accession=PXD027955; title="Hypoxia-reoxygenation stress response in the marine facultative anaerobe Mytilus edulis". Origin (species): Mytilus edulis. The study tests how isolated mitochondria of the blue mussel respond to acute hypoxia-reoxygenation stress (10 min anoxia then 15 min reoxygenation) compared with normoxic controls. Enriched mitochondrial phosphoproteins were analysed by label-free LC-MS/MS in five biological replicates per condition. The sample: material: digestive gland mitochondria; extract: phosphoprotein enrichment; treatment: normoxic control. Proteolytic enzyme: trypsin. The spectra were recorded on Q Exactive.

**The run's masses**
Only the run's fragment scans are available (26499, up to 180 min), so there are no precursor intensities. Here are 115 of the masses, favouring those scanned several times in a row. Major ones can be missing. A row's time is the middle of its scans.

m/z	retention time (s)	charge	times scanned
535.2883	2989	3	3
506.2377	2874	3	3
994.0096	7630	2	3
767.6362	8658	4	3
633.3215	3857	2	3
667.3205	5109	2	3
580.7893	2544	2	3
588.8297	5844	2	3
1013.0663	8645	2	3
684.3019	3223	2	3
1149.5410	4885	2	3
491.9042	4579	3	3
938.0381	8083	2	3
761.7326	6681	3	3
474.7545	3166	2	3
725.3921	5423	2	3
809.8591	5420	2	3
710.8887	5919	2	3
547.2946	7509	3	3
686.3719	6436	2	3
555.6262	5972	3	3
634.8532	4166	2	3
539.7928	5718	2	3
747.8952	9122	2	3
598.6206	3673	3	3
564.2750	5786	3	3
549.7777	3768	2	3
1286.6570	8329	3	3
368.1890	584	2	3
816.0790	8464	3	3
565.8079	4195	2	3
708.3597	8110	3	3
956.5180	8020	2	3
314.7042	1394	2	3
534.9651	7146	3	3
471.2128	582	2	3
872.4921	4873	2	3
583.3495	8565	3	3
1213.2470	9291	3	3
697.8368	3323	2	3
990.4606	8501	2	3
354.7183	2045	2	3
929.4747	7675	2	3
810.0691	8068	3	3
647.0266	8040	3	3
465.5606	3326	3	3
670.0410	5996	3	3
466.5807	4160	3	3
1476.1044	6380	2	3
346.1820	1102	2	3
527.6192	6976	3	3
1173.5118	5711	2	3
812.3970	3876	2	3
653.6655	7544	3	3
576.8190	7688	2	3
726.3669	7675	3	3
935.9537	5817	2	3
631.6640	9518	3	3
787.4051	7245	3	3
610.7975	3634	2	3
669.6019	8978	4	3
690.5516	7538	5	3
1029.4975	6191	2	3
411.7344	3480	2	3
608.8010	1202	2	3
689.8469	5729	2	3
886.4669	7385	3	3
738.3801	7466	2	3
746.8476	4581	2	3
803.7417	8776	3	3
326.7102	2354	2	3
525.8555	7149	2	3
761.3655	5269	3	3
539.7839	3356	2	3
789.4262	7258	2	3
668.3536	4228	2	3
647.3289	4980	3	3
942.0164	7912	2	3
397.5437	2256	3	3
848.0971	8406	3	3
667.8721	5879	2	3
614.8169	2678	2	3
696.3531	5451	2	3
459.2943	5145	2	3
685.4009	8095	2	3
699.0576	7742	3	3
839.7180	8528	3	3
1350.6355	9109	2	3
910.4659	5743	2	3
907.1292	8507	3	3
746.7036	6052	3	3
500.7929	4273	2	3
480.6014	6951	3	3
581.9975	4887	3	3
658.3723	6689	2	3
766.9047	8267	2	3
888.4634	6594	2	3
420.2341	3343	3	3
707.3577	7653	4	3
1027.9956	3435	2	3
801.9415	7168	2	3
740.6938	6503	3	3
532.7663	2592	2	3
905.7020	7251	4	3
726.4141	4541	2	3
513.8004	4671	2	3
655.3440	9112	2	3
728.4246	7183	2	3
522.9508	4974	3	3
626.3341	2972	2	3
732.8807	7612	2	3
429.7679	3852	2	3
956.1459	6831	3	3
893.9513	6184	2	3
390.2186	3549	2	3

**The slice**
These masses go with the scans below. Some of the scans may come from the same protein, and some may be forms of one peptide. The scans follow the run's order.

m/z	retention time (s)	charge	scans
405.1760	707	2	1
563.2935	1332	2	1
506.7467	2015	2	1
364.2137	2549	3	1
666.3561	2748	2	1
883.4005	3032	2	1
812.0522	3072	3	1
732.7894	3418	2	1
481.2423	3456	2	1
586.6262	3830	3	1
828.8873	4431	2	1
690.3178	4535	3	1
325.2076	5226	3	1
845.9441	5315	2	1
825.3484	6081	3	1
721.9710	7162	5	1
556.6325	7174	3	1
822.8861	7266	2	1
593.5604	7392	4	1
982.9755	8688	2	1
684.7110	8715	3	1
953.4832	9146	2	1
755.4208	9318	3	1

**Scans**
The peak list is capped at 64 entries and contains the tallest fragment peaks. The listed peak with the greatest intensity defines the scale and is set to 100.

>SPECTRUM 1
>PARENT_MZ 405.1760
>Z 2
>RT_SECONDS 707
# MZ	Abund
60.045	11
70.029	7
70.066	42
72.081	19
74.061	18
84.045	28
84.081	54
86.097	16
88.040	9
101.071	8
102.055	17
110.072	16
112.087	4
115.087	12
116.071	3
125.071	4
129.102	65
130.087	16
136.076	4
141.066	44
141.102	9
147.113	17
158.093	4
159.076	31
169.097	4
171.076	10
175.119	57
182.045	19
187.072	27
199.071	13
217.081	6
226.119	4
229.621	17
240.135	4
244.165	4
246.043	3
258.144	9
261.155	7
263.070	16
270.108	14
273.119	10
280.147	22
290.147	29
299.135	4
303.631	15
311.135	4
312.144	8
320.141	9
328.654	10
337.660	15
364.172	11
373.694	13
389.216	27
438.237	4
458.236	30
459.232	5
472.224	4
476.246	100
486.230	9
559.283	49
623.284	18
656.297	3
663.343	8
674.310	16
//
Proposed peptide: ADM(ox)SVDR
Match confidence: 99%
Annotated peaks: 60.045 -> immonium S, 72.081 -> immonium V, 88.040 -> immonium D, 112.087 -> immonium R-NH3, 158.093 -> y1-NH3, 159.076 -> a2, 175.119 -> y1, 187.072 -> b2, 229.621 -> y4-H2O++, 270.108 -> b3-CH4SO, 273.119 -> y2-NH3, 280.147 -> y5-CH4SO++, 290.147 -> y2, 303.631 -> y5-NH3++, 312.144 -> y5++, 389.216 -> y3, 458.236 -> y4-H2O, 476.246 -> y4, 559.283 -> y5-CH4SO, 623.284 -> y5, 674.310 -> y6-CH4SO

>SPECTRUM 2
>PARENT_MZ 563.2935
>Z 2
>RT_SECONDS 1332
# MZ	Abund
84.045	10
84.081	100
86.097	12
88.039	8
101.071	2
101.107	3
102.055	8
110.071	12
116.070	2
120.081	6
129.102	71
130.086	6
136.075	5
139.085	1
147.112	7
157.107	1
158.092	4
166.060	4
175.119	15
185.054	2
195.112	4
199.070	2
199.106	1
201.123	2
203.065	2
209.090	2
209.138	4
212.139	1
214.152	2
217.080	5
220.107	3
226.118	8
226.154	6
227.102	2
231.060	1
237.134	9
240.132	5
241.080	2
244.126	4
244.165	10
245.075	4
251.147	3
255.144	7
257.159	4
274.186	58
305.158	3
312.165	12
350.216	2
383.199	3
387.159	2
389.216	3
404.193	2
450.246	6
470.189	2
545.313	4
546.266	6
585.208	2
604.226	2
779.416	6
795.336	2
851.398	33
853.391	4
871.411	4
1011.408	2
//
Proposed peptide: VHIDRDDVR selected as M+1
Match confidence: 98%
Annotated peaks: 86.097 -> immonium L/I, 88.039 -> immonium D, 110.071 -> immonium H, 157.107 -> y1-H2O, 158.092 -> y1-NH3, 175.119 -> y1, 209.138 -> a2, 237.134 -> b2, 257.159 -> y2-NH3, 274.186 -> y2, 350.216 -> b3, 387.159 -> internal DRD, 389.216 -> y3, 851.398 -> b7

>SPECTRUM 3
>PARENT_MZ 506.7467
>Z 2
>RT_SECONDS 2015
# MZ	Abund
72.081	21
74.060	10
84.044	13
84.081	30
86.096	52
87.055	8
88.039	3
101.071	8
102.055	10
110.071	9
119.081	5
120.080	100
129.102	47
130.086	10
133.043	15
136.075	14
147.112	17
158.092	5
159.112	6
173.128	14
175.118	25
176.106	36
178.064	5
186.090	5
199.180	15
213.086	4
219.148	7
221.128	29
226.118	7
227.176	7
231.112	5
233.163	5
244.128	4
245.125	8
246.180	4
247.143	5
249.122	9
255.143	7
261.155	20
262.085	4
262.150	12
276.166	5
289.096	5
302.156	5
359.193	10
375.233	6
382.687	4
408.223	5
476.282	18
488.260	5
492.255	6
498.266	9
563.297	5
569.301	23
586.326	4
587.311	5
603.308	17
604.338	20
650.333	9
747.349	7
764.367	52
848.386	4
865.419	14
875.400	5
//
Proposed peptide: FTNSAMVSR
Match confidence: 99%
Annotated peaks: 72.081 -> immonium V, 74.060 -> immonium T, 87.055 -> immonium N, 120.080 -> immonium F, 158.092 -> y1-NH3, 175.118 -> y1, 221.128 -> a2, 231.112 -> b2-H2O, 245.125 -> y2-NH3, 249.122 -> b2, 262.150 -> y2, 382.687 -> y7++, 492.255 -> y4, 563.297 -> y5, 650.333 -> y6, 747.349 -> y7-NH3, 764.367 -> y7, 848.386 -> y8-NH3, 865.419 -> y8

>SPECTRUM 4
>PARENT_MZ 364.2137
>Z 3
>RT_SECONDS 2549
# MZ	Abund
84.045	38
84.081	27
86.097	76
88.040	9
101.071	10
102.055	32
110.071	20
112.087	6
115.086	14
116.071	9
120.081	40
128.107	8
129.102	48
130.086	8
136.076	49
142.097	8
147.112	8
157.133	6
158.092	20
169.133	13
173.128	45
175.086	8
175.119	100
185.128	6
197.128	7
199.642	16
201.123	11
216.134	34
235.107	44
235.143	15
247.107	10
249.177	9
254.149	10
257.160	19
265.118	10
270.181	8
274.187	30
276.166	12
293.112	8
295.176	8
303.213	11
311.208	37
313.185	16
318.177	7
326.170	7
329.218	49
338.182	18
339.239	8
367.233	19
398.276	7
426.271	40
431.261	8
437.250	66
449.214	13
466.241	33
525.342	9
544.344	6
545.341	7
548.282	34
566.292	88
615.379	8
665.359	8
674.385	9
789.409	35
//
Proposed peptide: SKIPVEYVR
Match confidence: 99%
Annotated peaks: 84.045 -> immonium E-H2O, 84.081 -> immonium K-NH3, 86.097 -> immonium L/I, 102.055 -> immonium E, 112.087 -> immonium R-NH3, 136.076 -> immonium Y, 158.092 -> y1-NH3, 169.133 -> internal PV-CO, 175.119 -> y1, 197.128 -> internal PV, 216.134 -> b2, 257.160 -> y2-NH3, 265.118 -> internal EY-CO, 274.187 -> y2, 293.112 -> internal EY, 311.208 -> b3-H2O, 326.170 -> internal PVE, 329.218 -> b3, 339.239 -> internal KIP, 398.276 -> a4, 426.271 -> b4, 437.250 -> y3, 525.342 -> b5, 548.282 -> y4-H2O, 566.292 -> y4, 665.359 -> y5

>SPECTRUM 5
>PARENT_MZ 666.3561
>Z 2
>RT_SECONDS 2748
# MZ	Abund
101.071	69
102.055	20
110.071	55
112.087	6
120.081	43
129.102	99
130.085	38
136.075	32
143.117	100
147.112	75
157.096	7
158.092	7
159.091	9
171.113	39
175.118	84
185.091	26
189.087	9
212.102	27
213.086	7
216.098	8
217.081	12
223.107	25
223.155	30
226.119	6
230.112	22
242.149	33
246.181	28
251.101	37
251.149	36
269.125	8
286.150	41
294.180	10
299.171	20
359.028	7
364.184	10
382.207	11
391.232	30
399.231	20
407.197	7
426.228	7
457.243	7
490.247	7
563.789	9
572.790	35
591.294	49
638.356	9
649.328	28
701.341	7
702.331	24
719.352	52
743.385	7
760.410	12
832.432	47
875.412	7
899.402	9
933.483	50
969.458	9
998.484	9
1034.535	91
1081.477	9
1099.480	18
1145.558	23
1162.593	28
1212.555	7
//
Proposed peptide: no reliable match
A peptide near this m/z would explain some peaks: AVQTTLQTDEVK (2+), giving 147.112 -> y1, 171.113 -> b2, 246.181 -> y2, 299.171 -> b3, 490.247 -> y4, 591.294 -> y5, 719.352 -> y6, 933.483 -> y8, 1034.535 -> y9, 1162.593 -> y10

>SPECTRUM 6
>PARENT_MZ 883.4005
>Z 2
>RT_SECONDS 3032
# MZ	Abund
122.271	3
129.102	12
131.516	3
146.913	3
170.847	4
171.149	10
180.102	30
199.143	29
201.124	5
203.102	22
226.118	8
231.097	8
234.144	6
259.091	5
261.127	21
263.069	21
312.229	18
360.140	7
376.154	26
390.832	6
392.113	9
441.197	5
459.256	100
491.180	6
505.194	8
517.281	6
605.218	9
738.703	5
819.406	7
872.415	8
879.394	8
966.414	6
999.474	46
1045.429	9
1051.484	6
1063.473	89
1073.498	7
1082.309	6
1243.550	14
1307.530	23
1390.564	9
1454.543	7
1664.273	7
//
Proposed peptide: VVLM(ox)DEPSTGM(ox)DPQSK
Match confidence: 99%
Annotated peaks: 129.102 -> y1-H2O, 171.149 -> a2, 199.143 -> b2, 226.118 -> internal PQ, 234.144 -> y2, 261.127 -> internal LM(ox), 263.069 -> internal M(ox)D, 312.229 -> b3, 376.154 -> internal LM(ox)D, 392.113 -> internal M(ox)DE, 459.256 -> b4, 505.194 -> internal LM(ox)DE, 605.218 -> internal PSTGM(ox)D, 879.394 -> y8, 966.414 -> y9, 999.474 -> y10-CH4SO, 1063.473 -> y10, 1243.550 -> b12-CH4SO, 1307.530 -> b12

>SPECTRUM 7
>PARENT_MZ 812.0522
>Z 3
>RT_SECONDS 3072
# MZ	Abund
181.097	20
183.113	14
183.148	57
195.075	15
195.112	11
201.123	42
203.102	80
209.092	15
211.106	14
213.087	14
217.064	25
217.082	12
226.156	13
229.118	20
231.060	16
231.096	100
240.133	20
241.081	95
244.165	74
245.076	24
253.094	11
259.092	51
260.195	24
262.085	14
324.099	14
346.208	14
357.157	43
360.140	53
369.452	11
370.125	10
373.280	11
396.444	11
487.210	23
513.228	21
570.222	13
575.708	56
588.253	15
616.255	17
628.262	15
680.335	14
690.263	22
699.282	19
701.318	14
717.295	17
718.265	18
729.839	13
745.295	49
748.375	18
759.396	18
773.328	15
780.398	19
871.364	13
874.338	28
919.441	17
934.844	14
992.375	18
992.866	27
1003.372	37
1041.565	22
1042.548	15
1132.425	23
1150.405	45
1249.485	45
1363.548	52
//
Proposed peptide: no reliable match
A peptide near this m/z would explain some peaks: KEGGDEEEEEEDDDAGEEDKDEHDHDEL (4+), giving 513.228 -> y4, 616.255 -> b6, 745.295 -> b7, 874.338 -> b8, 1132.425 -> b10

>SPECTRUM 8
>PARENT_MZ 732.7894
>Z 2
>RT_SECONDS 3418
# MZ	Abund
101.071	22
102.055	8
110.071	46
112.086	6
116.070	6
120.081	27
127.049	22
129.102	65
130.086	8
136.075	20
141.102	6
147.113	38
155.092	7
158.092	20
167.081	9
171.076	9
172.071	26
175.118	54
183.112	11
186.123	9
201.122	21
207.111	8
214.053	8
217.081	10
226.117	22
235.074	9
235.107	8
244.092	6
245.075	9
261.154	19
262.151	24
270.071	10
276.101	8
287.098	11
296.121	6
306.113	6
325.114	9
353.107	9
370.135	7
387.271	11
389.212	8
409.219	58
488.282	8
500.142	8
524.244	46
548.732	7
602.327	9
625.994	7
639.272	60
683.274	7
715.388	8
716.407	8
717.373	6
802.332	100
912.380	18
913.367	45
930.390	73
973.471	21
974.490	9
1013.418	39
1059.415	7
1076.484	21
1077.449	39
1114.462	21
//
Proposed peptide: GNDTM(ox)QYDDFSR
Match confidence: 99%
Annotated peaks: 101.071 -> immonium Q, 112.086 -> immonium R-NH3, 120.081 -> immonium F, 136.075 -> immonium Y, 158.092 -> y1-NH3, 172.071 -> b2, 175.118 -> y1, 207.111 -> internal FS-CO, 217.081 -> internal DT, 235.107 -> internal FS, 262.151 -> y2, 270.071 -> b3-NH3, 276.101 -> internal M(ox)Q, 287.098 -> b3, 370.135 -> b4-H2O, 409.219 -> y3, 524.244 -> y4, 639.272 -> y5, 802.332 -> y6, 912.380 -> y7-H2O, 913.367 -> y7-NH3, 930.390 -> y7, 1059.415 -> y8-H2O

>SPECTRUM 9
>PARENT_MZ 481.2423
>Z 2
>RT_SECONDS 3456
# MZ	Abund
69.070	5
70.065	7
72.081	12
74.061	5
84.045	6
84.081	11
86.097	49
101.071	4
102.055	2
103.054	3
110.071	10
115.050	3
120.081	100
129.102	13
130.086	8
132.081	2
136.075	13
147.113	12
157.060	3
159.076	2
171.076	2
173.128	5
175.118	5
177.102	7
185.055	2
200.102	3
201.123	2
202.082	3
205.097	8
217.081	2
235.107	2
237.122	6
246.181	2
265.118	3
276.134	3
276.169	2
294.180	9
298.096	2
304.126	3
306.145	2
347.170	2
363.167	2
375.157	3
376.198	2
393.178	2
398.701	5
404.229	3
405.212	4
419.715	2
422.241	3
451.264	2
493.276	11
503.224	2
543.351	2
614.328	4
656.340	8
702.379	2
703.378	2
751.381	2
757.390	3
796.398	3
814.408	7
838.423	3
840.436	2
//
Proposed peptide: FGTYAQFK
Match confidence: 99%
Annotated peaks: 74.061 -> immonium T, 84.045 -> immonium Q-NH3, 84.081 -> immonium K-NH3, 101.071 -> immonium Q, 120.081 -> immonium F, 129.102 -> y1-H2O, 130.086 -> y1-NH3, 136.075 -> immonium Y, 147.113 -> y1, 159.076 -> internal GT, 177.102 -> a2, 200.102 -> internal AQ, 205.097 -> b2, 235.107 -> internal YA, 237.122 -> internal TY-CO, 265.118 -> internal TY, 276.134 -> internal QF, 276.169 -> y2-H2O, 294.180 -> y2, 306.145 -> b3, 347.170 -> internal AQF, 363.167 -> internal YAQ, 393.178 -> internal GTYA, 398.701 -> y7-H2O++, 404.229 -> y3-H2O, 405.212 -> y3-NH3, 422.241 -> y3, 493.276 -> y4, 656.340 -> y5, 757.390 -> y6, 796.398 -> y7-H2O, 814.408 -> y7

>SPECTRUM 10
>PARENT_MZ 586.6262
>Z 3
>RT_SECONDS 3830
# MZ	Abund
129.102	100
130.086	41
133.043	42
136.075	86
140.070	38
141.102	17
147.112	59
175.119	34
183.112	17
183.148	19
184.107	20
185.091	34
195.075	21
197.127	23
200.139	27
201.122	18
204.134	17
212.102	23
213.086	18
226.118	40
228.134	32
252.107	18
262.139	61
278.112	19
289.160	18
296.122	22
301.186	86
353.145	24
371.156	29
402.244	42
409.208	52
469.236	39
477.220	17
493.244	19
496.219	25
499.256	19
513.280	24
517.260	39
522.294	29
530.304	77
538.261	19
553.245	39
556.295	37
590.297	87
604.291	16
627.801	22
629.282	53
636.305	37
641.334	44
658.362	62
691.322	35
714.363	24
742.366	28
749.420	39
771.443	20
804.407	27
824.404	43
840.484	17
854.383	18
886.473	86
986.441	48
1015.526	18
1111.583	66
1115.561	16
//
Proposed peptide: QTTGVC(cam)PQHNILFDK
Match confidence: 99%
Annotated peaks: 129.102 -> y1-H2O, 130.086 -> y1-NH3, 133.043 -> immonium C(cam), 147.112 -> y1, 212.102 -> b2-H2O, 213.086 -> b2-NH3, 262.139 -> y2, 371.156 -> b4-NH3, 409.208 -> y3, 469.236 -> b5-H2O, 477.220 -> internal PQHN, 496.219 -> b9-H2O++, 499.256 -> y8-NH3++, 522.294 -> y4, 553.245 -> b10-H2O++, 556.295 -> y9++, 627.801 -> y10-NH3++, 636.305 -> y10++, 714.363 -> y12++, 749.420 -> y6, 854.383 -> b8-H2O, 886.473 -> y7, 1111.583 -> y9

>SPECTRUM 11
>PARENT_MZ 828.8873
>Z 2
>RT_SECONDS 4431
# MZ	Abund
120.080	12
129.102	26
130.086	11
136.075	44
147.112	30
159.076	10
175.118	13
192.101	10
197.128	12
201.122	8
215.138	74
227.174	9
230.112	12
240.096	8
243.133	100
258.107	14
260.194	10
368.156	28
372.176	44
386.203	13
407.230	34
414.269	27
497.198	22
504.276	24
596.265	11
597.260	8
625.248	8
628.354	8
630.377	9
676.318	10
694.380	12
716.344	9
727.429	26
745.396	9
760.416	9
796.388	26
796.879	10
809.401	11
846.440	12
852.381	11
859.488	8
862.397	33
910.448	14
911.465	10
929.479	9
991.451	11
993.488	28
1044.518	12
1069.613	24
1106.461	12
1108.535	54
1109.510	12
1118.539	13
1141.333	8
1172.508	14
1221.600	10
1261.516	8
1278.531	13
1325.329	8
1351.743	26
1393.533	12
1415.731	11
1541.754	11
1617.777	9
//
Proposed peptide: IEEIDM(ox)TDSTVM(ox)LK
Match confidence: 99%
Annotated peaks: 129.102 -> y1-H2O, 130.086 -> y1-NH3, 147.112 -> y1, 215.138 -> a2, 243.133 -> b2, 260.194 -> y2, 372.176 -> b3, 407.230 -> y3, 630.377 -> y6-CH4SO, 694.380 -> y6, 809.401 -> y7, 910.448 -> y8, 993.488 -> y9-CH4SO, 1172.508 -> y10, 1221.600 -> y11-CH4SO

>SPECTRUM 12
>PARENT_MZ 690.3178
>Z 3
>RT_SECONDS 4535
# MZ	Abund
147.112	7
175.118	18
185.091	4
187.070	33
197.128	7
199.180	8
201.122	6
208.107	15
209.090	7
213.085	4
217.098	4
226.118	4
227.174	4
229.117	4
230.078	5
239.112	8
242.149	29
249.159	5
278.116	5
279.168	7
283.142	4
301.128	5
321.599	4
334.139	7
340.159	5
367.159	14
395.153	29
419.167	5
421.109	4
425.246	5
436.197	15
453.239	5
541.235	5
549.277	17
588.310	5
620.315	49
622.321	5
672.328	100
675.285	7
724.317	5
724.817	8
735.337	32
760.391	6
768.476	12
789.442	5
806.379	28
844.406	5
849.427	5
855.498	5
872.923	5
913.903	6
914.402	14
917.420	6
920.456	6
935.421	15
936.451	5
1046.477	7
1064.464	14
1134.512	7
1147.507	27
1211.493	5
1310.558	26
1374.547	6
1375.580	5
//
Proposed peptide: GAILTTHYM(ox)EEADALC(cam)TR selected as M+1
Match confidence: 99%
Annotated peaks: 175.118 -> y1, 242.149 -> b3, 340.159 -> internal TTH, 419.167 -> y3-NH3, 436.197 -> y3, 549.277 -> y4, 620.315 -> y5, 724.817 -> b13++, 735.337 -> y6, 806.379 -> y7, 913.903 -> y15++, 914.402 -> y15++ isotope, 935.421 -> y8, 1064.464 -> y9, 1211.493 -> y10, 1310.558 -> y11-CH4SO, 1374.547 -> y11

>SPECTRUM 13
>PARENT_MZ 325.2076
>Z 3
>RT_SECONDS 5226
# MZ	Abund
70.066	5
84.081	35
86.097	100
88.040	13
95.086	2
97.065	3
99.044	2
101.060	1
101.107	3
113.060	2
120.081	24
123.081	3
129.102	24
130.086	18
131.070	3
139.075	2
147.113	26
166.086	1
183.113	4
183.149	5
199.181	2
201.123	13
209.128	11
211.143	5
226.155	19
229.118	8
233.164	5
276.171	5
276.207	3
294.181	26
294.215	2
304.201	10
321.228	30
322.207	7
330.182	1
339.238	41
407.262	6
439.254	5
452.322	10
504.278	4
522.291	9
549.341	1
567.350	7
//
Proposed peptide: KPLIDLFK
Match confidence: 99%
Annotated peaks: 70.066 -> immonium P, 84.081 -> immonium K-NH3, 86.097 -> immonium L/I, 88.040 -> immonium D, 101.107 -> a1, 120.081 -> immonium F, 129.102 -> y1-H2O, 130.086 -> y1-NH3, 147.113 -> y1, 183.149 -> internal PL-CO, 201.123 -> internal ID-CO, 209.128 -> b2-NH3, 211.143 -> internal PL, 226.155 -> b2, 229.118 -> internal ID, 276.171 -> y2-H2O, 294.181 -> y2, 321.228 -> b3-H2O, 339.238 -> b3, 407.262 -> y3, 439.254 -> internal PLID, 452.322 -> b4, 504.278 -> y4-H2O, 522.291 -> y4, 549.341 -> b5-H2O, 567.350 -> b5

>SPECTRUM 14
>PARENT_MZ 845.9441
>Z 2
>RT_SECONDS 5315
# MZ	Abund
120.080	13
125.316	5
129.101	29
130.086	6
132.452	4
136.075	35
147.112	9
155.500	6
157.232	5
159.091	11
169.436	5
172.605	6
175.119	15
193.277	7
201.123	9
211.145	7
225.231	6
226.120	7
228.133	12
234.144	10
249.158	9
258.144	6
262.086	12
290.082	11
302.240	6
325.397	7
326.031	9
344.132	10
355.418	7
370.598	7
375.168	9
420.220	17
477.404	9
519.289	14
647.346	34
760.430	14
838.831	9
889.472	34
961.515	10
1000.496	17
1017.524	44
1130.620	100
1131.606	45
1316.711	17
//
Proposed peptide: LGGM(ox)SVLQEIQVSGTR
Match confidence: 99%
Annotated peaks: 175.119 -> y1, 228.133 -> b3, 262.086 -> internal GGM(ox), 375.168 -> b4, 420.220 -> y4, 519.289 -> y5, 647.346 -> y6, 760.430 -> y7, 889.472 -> y8, 1000.496 -> y9-NH3, 1017.524 -> y9, 1130.620 -> y10, 1316.711 -> y12

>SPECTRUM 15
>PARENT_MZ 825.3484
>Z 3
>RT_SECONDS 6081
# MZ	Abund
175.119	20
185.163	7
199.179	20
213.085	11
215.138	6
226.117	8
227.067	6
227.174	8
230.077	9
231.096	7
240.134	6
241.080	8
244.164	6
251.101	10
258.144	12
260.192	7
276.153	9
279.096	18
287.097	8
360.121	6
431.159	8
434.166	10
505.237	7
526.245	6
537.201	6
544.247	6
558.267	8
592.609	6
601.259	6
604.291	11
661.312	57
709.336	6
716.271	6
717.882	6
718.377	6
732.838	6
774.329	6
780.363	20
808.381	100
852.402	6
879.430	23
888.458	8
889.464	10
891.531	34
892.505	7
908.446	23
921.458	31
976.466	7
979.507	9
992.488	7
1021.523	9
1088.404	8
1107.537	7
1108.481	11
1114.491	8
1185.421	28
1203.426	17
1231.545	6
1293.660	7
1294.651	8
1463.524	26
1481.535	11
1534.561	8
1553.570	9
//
Proposed peptide: EEDNDERAEDYDALFGNDVEK selected as M+1
Match confidence: 90%
Annotated peaks: 230.077 -> internal DN, 231.096 -> a2, 241.080 -> b2-H2O, 251.101 -> internal DY-CO, 258.144 -> y2-H2O, 276.153 -> y2, 279.096 -> internal DY, 287.097 -> internal GND, 434.166 -> internal FGND, 604.291 -> y5, 661.312 -> y6, 808.381 -> y7, 921.458 -> y8, 992.488 -> y9, 1088.404 -> b9, 1107.537 -> y10, 1185.421 -> b10-H2O, 1203.426 -> b10, 1463.524 -> b12-H2O, 1481.535 -> b12, 1534.561 -> b13-H2O

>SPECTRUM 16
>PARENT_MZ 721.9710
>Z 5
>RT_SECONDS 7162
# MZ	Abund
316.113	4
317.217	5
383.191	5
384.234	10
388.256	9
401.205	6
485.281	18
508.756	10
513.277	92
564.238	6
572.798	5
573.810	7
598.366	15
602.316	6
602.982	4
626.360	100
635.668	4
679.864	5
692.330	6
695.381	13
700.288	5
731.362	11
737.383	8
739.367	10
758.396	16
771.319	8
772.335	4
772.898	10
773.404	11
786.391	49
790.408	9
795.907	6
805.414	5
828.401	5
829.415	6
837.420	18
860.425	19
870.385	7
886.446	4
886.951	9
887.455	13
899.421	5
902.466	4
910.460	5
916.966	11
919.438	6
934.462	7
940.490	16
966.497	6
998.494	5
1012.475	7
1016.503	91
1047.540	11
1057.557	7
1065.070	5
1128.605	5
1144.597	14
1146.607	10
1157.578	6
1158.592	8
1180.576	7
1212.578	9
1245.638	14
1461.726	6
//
Proposed peptide: unidentified
A peptide near this m/z would explain some peaks: RLNELC(cam)PEAEHKLEIVEADLTKPESWEAAVK (5+), giving 317.217 -> y3, 384.234 -> b3, 388.256 -> y4, 513.277 -> b4, 626.360 -> b5, 786.391 -> b6, 790.408 -> y7, 1016.503 -> y9, 1144.597 -> y10

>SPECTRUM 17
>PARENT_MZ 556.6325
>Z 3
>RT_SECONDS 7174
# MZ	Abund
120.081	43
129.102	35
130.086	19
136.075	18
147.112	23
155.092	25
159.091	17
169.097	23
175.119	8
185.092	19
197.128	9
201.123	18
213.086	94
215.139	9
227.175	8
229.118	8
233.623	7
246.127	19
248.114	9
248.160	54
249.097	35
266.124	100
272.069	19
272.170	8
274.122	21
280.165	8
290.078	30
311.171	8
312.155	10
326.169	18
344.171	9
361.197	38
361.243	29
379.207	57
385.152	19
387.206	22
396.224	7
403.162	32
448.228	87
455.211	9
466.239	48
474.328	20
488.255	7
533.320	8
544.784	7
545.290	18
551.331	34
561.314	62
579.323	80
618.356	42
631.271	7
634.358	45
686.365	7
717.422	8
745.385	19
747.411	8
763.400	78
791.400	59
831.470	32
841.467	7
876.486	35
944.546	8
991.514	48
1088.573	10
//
Proposed peptide: HQISLPDIEC(cam)LLTK selected as M+1
Match confidence: 99%
Annotated peaks: 129.102 -> y1-H2O, 130.086 -> y1-NH3, 147.112 -> y1, 185.092 -> internal PD-CO, 197.128 -> internal LT-H2O, 201.123 -> internal IS, 213.086 -> internal PD, 215.139 -> internal LT, 227.175 -> internal LL, 229.118 -> internal DI, 233.623 -> b4++, 246.127 -> internal C(cam)L-CO, 248.114 -> b2-H2O, 248.160 -> y2, 249.097 -> b2-NH3, 266.124 -> b2, 272.069 -> internal EC(cam)-H2O, 274.122 -> internal C(cam)L, 290.078 -> internal EC(cam), 326.169 -> internal LPD, 361.197 -> b3-H2O, 361.243 -> y3, 379.207 -> b3, 385.152 -> internal IEC(cam)-H2O, 387.206 -> internal C(cam)LL, 403.162 -> internal IEC(cam), 448.228 -> b4-H2O, 455.211 -> internal PDIE, 466.239 -> b4, 474.328 -> y4, 488.255 -> internal C(cam)LLT, 544.784 -> y9++, 545.290 -> y9++ isotope, 551.331 -> a5, 561.314 -> b5-H2O, 579.323 -> b5, 634.358 -> y5, 745.385 -> y6-H2O, 763.400 -> y6, 791.400 -> b7, 876.486 -> y7, 991.514 -> y8

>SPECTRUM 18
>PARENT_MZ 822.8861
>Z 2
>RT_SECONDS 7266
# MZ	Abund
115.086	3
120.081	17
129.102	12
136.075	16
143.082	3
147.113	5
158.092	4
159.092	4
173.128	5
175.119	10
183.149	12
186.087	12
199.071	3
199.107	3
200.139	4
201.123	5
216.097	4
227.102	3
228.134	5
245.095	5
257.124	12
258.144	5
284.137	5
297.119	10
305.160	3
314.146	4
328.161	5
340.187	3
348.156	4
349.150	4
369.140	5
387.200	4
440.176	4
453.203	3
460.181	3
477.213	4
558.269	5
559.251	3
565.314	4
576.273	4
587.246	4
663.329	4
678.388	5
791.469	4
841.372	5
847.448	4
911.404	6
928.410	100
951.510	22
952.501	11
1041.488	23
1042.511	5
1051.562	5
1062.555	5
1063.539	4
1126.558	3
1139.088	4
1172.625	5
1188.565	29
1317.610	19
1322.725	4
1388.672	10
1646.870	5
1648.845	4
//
Proposed peptide: AANAEFLPWYC(cam)FR
Match confidence: 99%
Annotated peaks: 115.086 -> a2, 120.081 -> immonium F, 136.075 -> immonium Y, 143.082 -> b2, 158.092 -> y1-NH3, 159.092 -> immonium W, 175.119 -> y1, 186.087 -> internal AN, 257.124 -> b3, 284.137 -> internal PW, 305.160 -> y2-NH3, 328.161 -> b4, 348.156 -> internal AEF, 440.176 -> b5-NH3, 587.246 -> b6-NH3, 928.410 -> y6, 1041.488 -> y7, 1188.565 -> y8, 1317.610 -> y9

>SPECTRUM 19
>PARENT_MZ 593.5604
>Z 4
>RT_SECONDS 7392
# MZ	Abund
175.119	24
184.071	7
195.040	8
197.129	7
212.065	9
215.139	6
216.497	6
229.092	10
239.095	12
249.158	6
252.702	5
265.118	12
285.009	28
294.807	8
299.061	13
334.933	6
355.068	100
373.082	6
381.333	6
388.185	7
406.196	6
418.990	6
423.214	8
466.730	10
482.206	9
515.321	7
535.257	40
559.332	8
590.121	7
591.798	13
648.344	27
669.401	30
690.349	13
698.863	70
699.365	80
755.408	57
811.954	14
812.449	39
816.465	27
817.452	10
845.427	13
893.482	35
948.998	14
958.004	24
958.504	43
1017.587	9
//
Proposed peptide: NNGGIEYLITLLHSGNDEVRR selected as M+1
Match confidence: 98%
Annotated peaks: 175.119 -> y1, 197.129 -> internal IT-H2O, 212.065 -> b2-NH3, 215.139 -> internal IT, 229.092 -> b2, 388.185 -> internal IEY-H2O, 406.196 -> internal IEY, 423.214 -> y7++, 466.730 -> y8++, 535.257 -> y9++, 559.332 -> y4, 591.798 -> y10++, 648.344 -> y11++, 690.349 -> y12-NH3++, 698.863 -> y12++, 699.365 -> y12++ isotope, 755.408 -> y13++, 811.954 -> y14++, 812.449 -> y14++ isotope, 845.427 -> y7, 893.482 -> y15++, 948.998 -> y16-H2O++, 958.004 -> y16++, 958.504 -> y16++ isotope

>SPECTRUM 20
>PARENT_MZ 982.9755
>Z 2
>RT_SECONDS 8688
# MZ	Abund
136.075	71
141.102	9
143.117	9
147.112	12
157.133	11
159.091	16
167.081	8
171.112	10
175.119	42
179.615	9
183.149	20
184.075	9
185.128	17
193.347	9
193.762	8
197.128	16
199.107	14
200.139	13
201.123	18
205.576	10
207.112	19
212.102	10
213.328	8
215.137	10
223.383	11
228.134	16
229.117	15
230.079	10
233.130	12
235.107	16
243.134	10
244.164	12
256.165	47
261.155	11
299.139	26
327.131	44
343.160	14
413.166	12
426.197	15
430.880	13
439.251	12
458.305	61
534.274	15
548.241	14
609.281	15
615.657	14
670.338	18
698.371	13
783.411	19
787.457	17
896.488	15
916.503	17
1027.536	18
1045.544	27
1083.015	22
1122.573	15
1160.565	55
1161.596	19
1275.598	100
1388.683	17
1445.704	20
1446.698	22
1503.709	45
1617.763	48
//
Proposed peptide: SFIDNLDDEETLDALVR
Match confidence: 99%
Annotated peaks: 175.119 -> y1, 207.112 -> a2, 235.107 -> b2, 343.160 -> internal IDN, 458.305 -> y4, 787.457 -> y7, 916.503 -> y8, 1027.536 -> y9-H2O, 1045.544 -> y9, 1160.565 -> y10, 1275.598 -> y11, 1388.683 -> y12, 1617.763 -> y14

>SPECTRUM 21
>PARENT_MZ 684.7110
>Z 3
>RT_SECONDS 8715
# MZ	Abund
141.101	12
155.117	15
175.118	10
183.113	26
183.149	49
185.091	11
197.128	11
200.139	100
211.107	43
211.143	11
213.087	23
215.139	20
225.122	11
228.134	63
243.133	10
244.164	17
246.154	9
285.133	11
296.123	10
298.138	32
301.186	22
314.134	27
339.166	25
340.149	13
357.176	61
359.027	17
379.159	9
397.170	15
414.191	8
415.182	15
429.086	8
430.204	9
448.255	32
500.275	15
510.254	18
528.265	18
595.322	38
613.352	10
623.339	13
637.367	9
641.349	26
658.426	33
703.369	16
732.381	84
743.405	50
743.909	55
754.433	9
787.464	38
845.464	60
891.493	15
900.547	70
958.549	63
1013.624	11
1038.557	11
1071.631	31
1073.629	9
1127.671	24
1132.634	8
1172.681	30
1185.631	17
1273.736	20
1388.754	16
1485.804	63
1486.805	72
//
Proposed peptide: NLEPIPDTTLLIHFFGPK
Match confidence: 99%
Annotated peaks: 183.149 -> internal PI-CO, 185.091 -> internal PD-CO, 197.128 -> internal TL-H2O, 200.139 -> a2, 211.107 -> b2-NH3, 211.143 -> internal PI, 213.087 -> internal PD, 215.139 -> internal TL, 225.122 -> internal LE-H2O, 228.134 -> b2, 243.133 -> internal LE, 244.164 -> y2, 285.133 -> internal HF, 296.123 -> internal PDT-H2O, 301.186 -> y3, 314.134 -> internal PDT, 339.166 -> b3-H2O, 340.149 -> b3-NH3, 357.176 -> b3, 415.182 -> internal PDTT, 448.255 -> y4, 528.265 -> internal PDTTL, 595.322 -> y5, 637.367 -> y11++, 641.349 -> internal PDTTLL, 732.381 -> y6, 743.405 -> y13++, 743.909 -> y13++ isotope, 845.464 -> y7, 958.549 -> y8, 1071.631 -> y9, 1172.681 -> y10, 1273.736 -> y11, 1388.754 -> y12, 1485.804 -> y13, 1486.805 -> y13 isotope

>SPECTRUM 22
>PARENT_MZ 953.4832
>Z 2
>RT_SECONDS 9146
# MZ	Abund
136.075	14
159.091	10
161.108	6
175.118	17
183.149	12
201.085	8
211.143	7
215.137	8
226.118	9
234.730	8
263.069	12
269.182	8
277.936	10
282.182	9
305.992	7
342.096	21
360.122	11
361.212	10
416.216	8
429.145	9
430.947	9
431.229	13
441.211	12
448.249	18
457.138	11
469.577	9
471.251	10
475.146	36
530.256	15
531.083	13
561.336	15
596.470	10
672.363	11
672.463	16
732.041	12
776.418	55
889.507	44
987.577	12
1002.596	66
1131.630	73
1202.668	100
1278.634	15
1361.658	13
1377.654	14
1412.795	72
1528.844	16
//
Proposed peptide: ETM(ox)DPIAELLSQLSSVR selected as M+1
Match confidence: 99%
Annotated peaks: 175.118 -> y1, 183.149 -> internal PI-CO, 201.085 -> internal AE, 211.143 -> internal PI, 263.069 -> internal M(ox)D, 282.182 -> internal PIA, 360.122 -> b3-H2O, 361.212 -> y3, 431.229 -> y4-NH3, 448.249 -> y4, 475.146 -> b4-H2O, 561.336 -> y5, 672.363 -> y6-NH3, 776.418 -> y7, 889.507 -> y8, 1002.596 -> y9, 1131.630 -> y10, 1202.668 -> y11, 1412.795 -> y13

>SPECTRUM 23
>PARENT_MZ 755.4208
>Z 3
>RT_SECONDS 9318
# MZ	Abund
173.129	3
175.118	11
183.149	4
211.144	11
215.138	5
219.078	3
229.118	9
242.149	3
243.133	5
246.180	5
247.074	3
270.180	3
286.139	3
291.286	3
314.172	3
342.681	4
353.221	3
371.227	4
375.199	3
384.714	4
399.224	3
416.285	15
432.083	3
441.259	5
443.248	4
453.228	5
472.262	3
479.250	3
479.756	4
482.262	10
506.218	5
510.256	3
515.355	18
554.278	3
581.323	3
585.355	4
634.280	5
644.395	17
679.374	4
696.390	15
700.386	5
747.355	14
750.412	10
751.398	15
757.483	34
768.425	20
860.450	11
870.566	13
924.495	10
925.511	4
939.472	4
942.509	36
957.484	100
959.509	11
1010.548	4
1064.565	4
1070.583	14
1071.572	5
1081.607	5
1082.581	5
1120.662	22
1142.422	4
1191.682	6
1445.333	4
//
Proposed peptide: QLLDLNAIEALLPLLQSEDR
Match confidence: 99%
Annotated peaks: 175.118 -> y1, 183.149 -> internal LP-CO, 211.144 -> internal LP, 215.138 -> internal IE-CO, 229.118 -> internal LD, 242.149 -> b2, 243.133 -> internal IE, 314.172 -> internal AIE, 453.228 -> b4-NH3, 479.250 -> y8++, 506.218 -> y4, 634.280 -> y5, 679.374 -> b6-H2O, 747.355 -> y6, 750.412 -> b7-H2O, 751.398 -> b7-NH3, 768.425 -> b7, 860.450 -> y7, 939.472 -> y8-H2O, 957.484 -> y8, 1010.548 -> b9, 1064.565 -> b10-NH3, 1070.583 -> y9, 1081.607 -> b10

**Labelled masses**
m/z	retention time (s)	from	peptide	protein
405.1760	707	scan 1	ADM(ox)SVDR	asparagine--tRNA ligase (A0A8S3VAZ9)
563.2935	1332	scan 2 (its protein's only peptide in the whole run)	VHIDRDDVR selected as M+1	NPTN (A0A8S3UDJ7) (rests on one peptide)
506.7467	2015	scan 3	FTNSAMVSR	1-phosphatidylinositol 4-kinase (A0A8S3UPF6)
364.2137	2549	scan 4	SKIPVEYVR	asparagine--tRNA ligase (A0A8S3VAZ9)
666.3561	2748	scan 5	unknown	-
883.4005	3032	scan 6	VVLM(ox)DEPSTGM(ox)DPQSK	ABCA5 (A0A8S3UP62)
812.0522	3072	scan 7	unknown	-
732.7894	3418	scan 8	GNDTM(ox)QYDDFSR	Calcium uptake protein 3, mitochondrial (A0A8S3SX08)
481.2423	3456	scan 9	FGTYAQFK	ABCA5 (A0A8S3UP62)
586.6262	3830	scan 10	QTTGVC(cam)PQHNILFDK	ABCA5 (A0A8S3UP62)
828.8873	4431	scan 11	IEEIDM(ox)TDSTVM(ox)LK	ATPeF0S (A0A8S3UGF6)
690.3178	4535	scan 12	GAILTTHYM(ox)EEADALC(cam)TR selected as M+1	ABCA5 (A0A8S3UP62)
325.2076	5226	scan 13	KPLIDLFK	ATPeF0S (A0A8S3UGF6)
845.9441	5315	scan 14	LGGM(ox)SVLQEIQVSGTR	Armadillo repeat-containing protein 3 (A0A8S3UNT4)
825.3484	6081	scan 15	EEDNDERAEDYDALFGNDVEK selected as M+1	ABCA5 (A0A8S3UP62)
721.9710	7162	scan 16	unknown	-
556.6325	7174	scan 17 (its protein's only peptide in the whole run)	HQISLPDIEC(cam)LLTK selected as M+1	Large ribosomal subunit protein bL9m (A0A8S3RXI4) (rests on one peptide)
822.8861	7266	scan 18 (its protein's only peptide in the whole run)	AANAEFLPWYC(cam)FR	ENTPD1_3_8 (A0A8S3TNR2) (rests on one peptide)
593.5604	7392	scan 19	NNGGIEYLITLLHSGNDEVRR selected as M+1	Armadillo repeat-containing protein 3 (A0A8S3UNT4)
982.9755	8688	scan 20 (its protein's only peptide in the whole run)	SFIDNLDDEETLDALVR	Globin domain-containing protein (A0A8S3UTP8) (rests on one peptide)
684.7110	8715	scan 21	NLEPIPDTTLLIHFFGPK	Calcium uptake protein 3, mitochondrial (A0A8S3SX08)
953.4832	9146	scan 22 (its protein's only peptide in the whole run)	ETM(ox)DPIAELLSQLSSVR selected as M+1	KCMF1 (A0A8S3QPZ5) (rests on one peptide)
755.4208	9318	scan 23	QLLDLNAIEALLPLLQSEDR	Armadillo repeat-containing protein 3 (A0A8S3UNT4)

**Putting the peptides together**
- Scans 1 and 4: 2 peptides of asparagine--tRNA ligase (MEDL_65889, A0A8S3VAZ9). These scans cover residues 131-139 and 254-260 of its 403 residues.
- Scans 6, 9, 10, 12 and 15: 5 peptides of ABCA5 (MEDL_57467, A0A8S3UP62). These scans cover residues 454-474, 558-572, 1447-1462, 1479-1496 and 1562-1569 of its 1639 residues.
- Scans 8 and 21: 2 peptides of Calcium uptake protein 3, mitochondrial (MEDL_36488, A0A8S3SX08). These scans cover residues 276-305 of its 1125 residues.
- Scans 11 and 13: 2 peptides of ATPeF0S (MEDL_53671, A0A8S3UGF6). These scans cover residues 118-131 and 210-217 of its 230 residues.
- Scans 14, 19 and 23: 3 peptides of Armadillo repeat-containing protein 3 (MEDL_57363, A0A8S3UNT4). These scans cover residues 80-99, 537-557 and 579-594 of its 930 residues.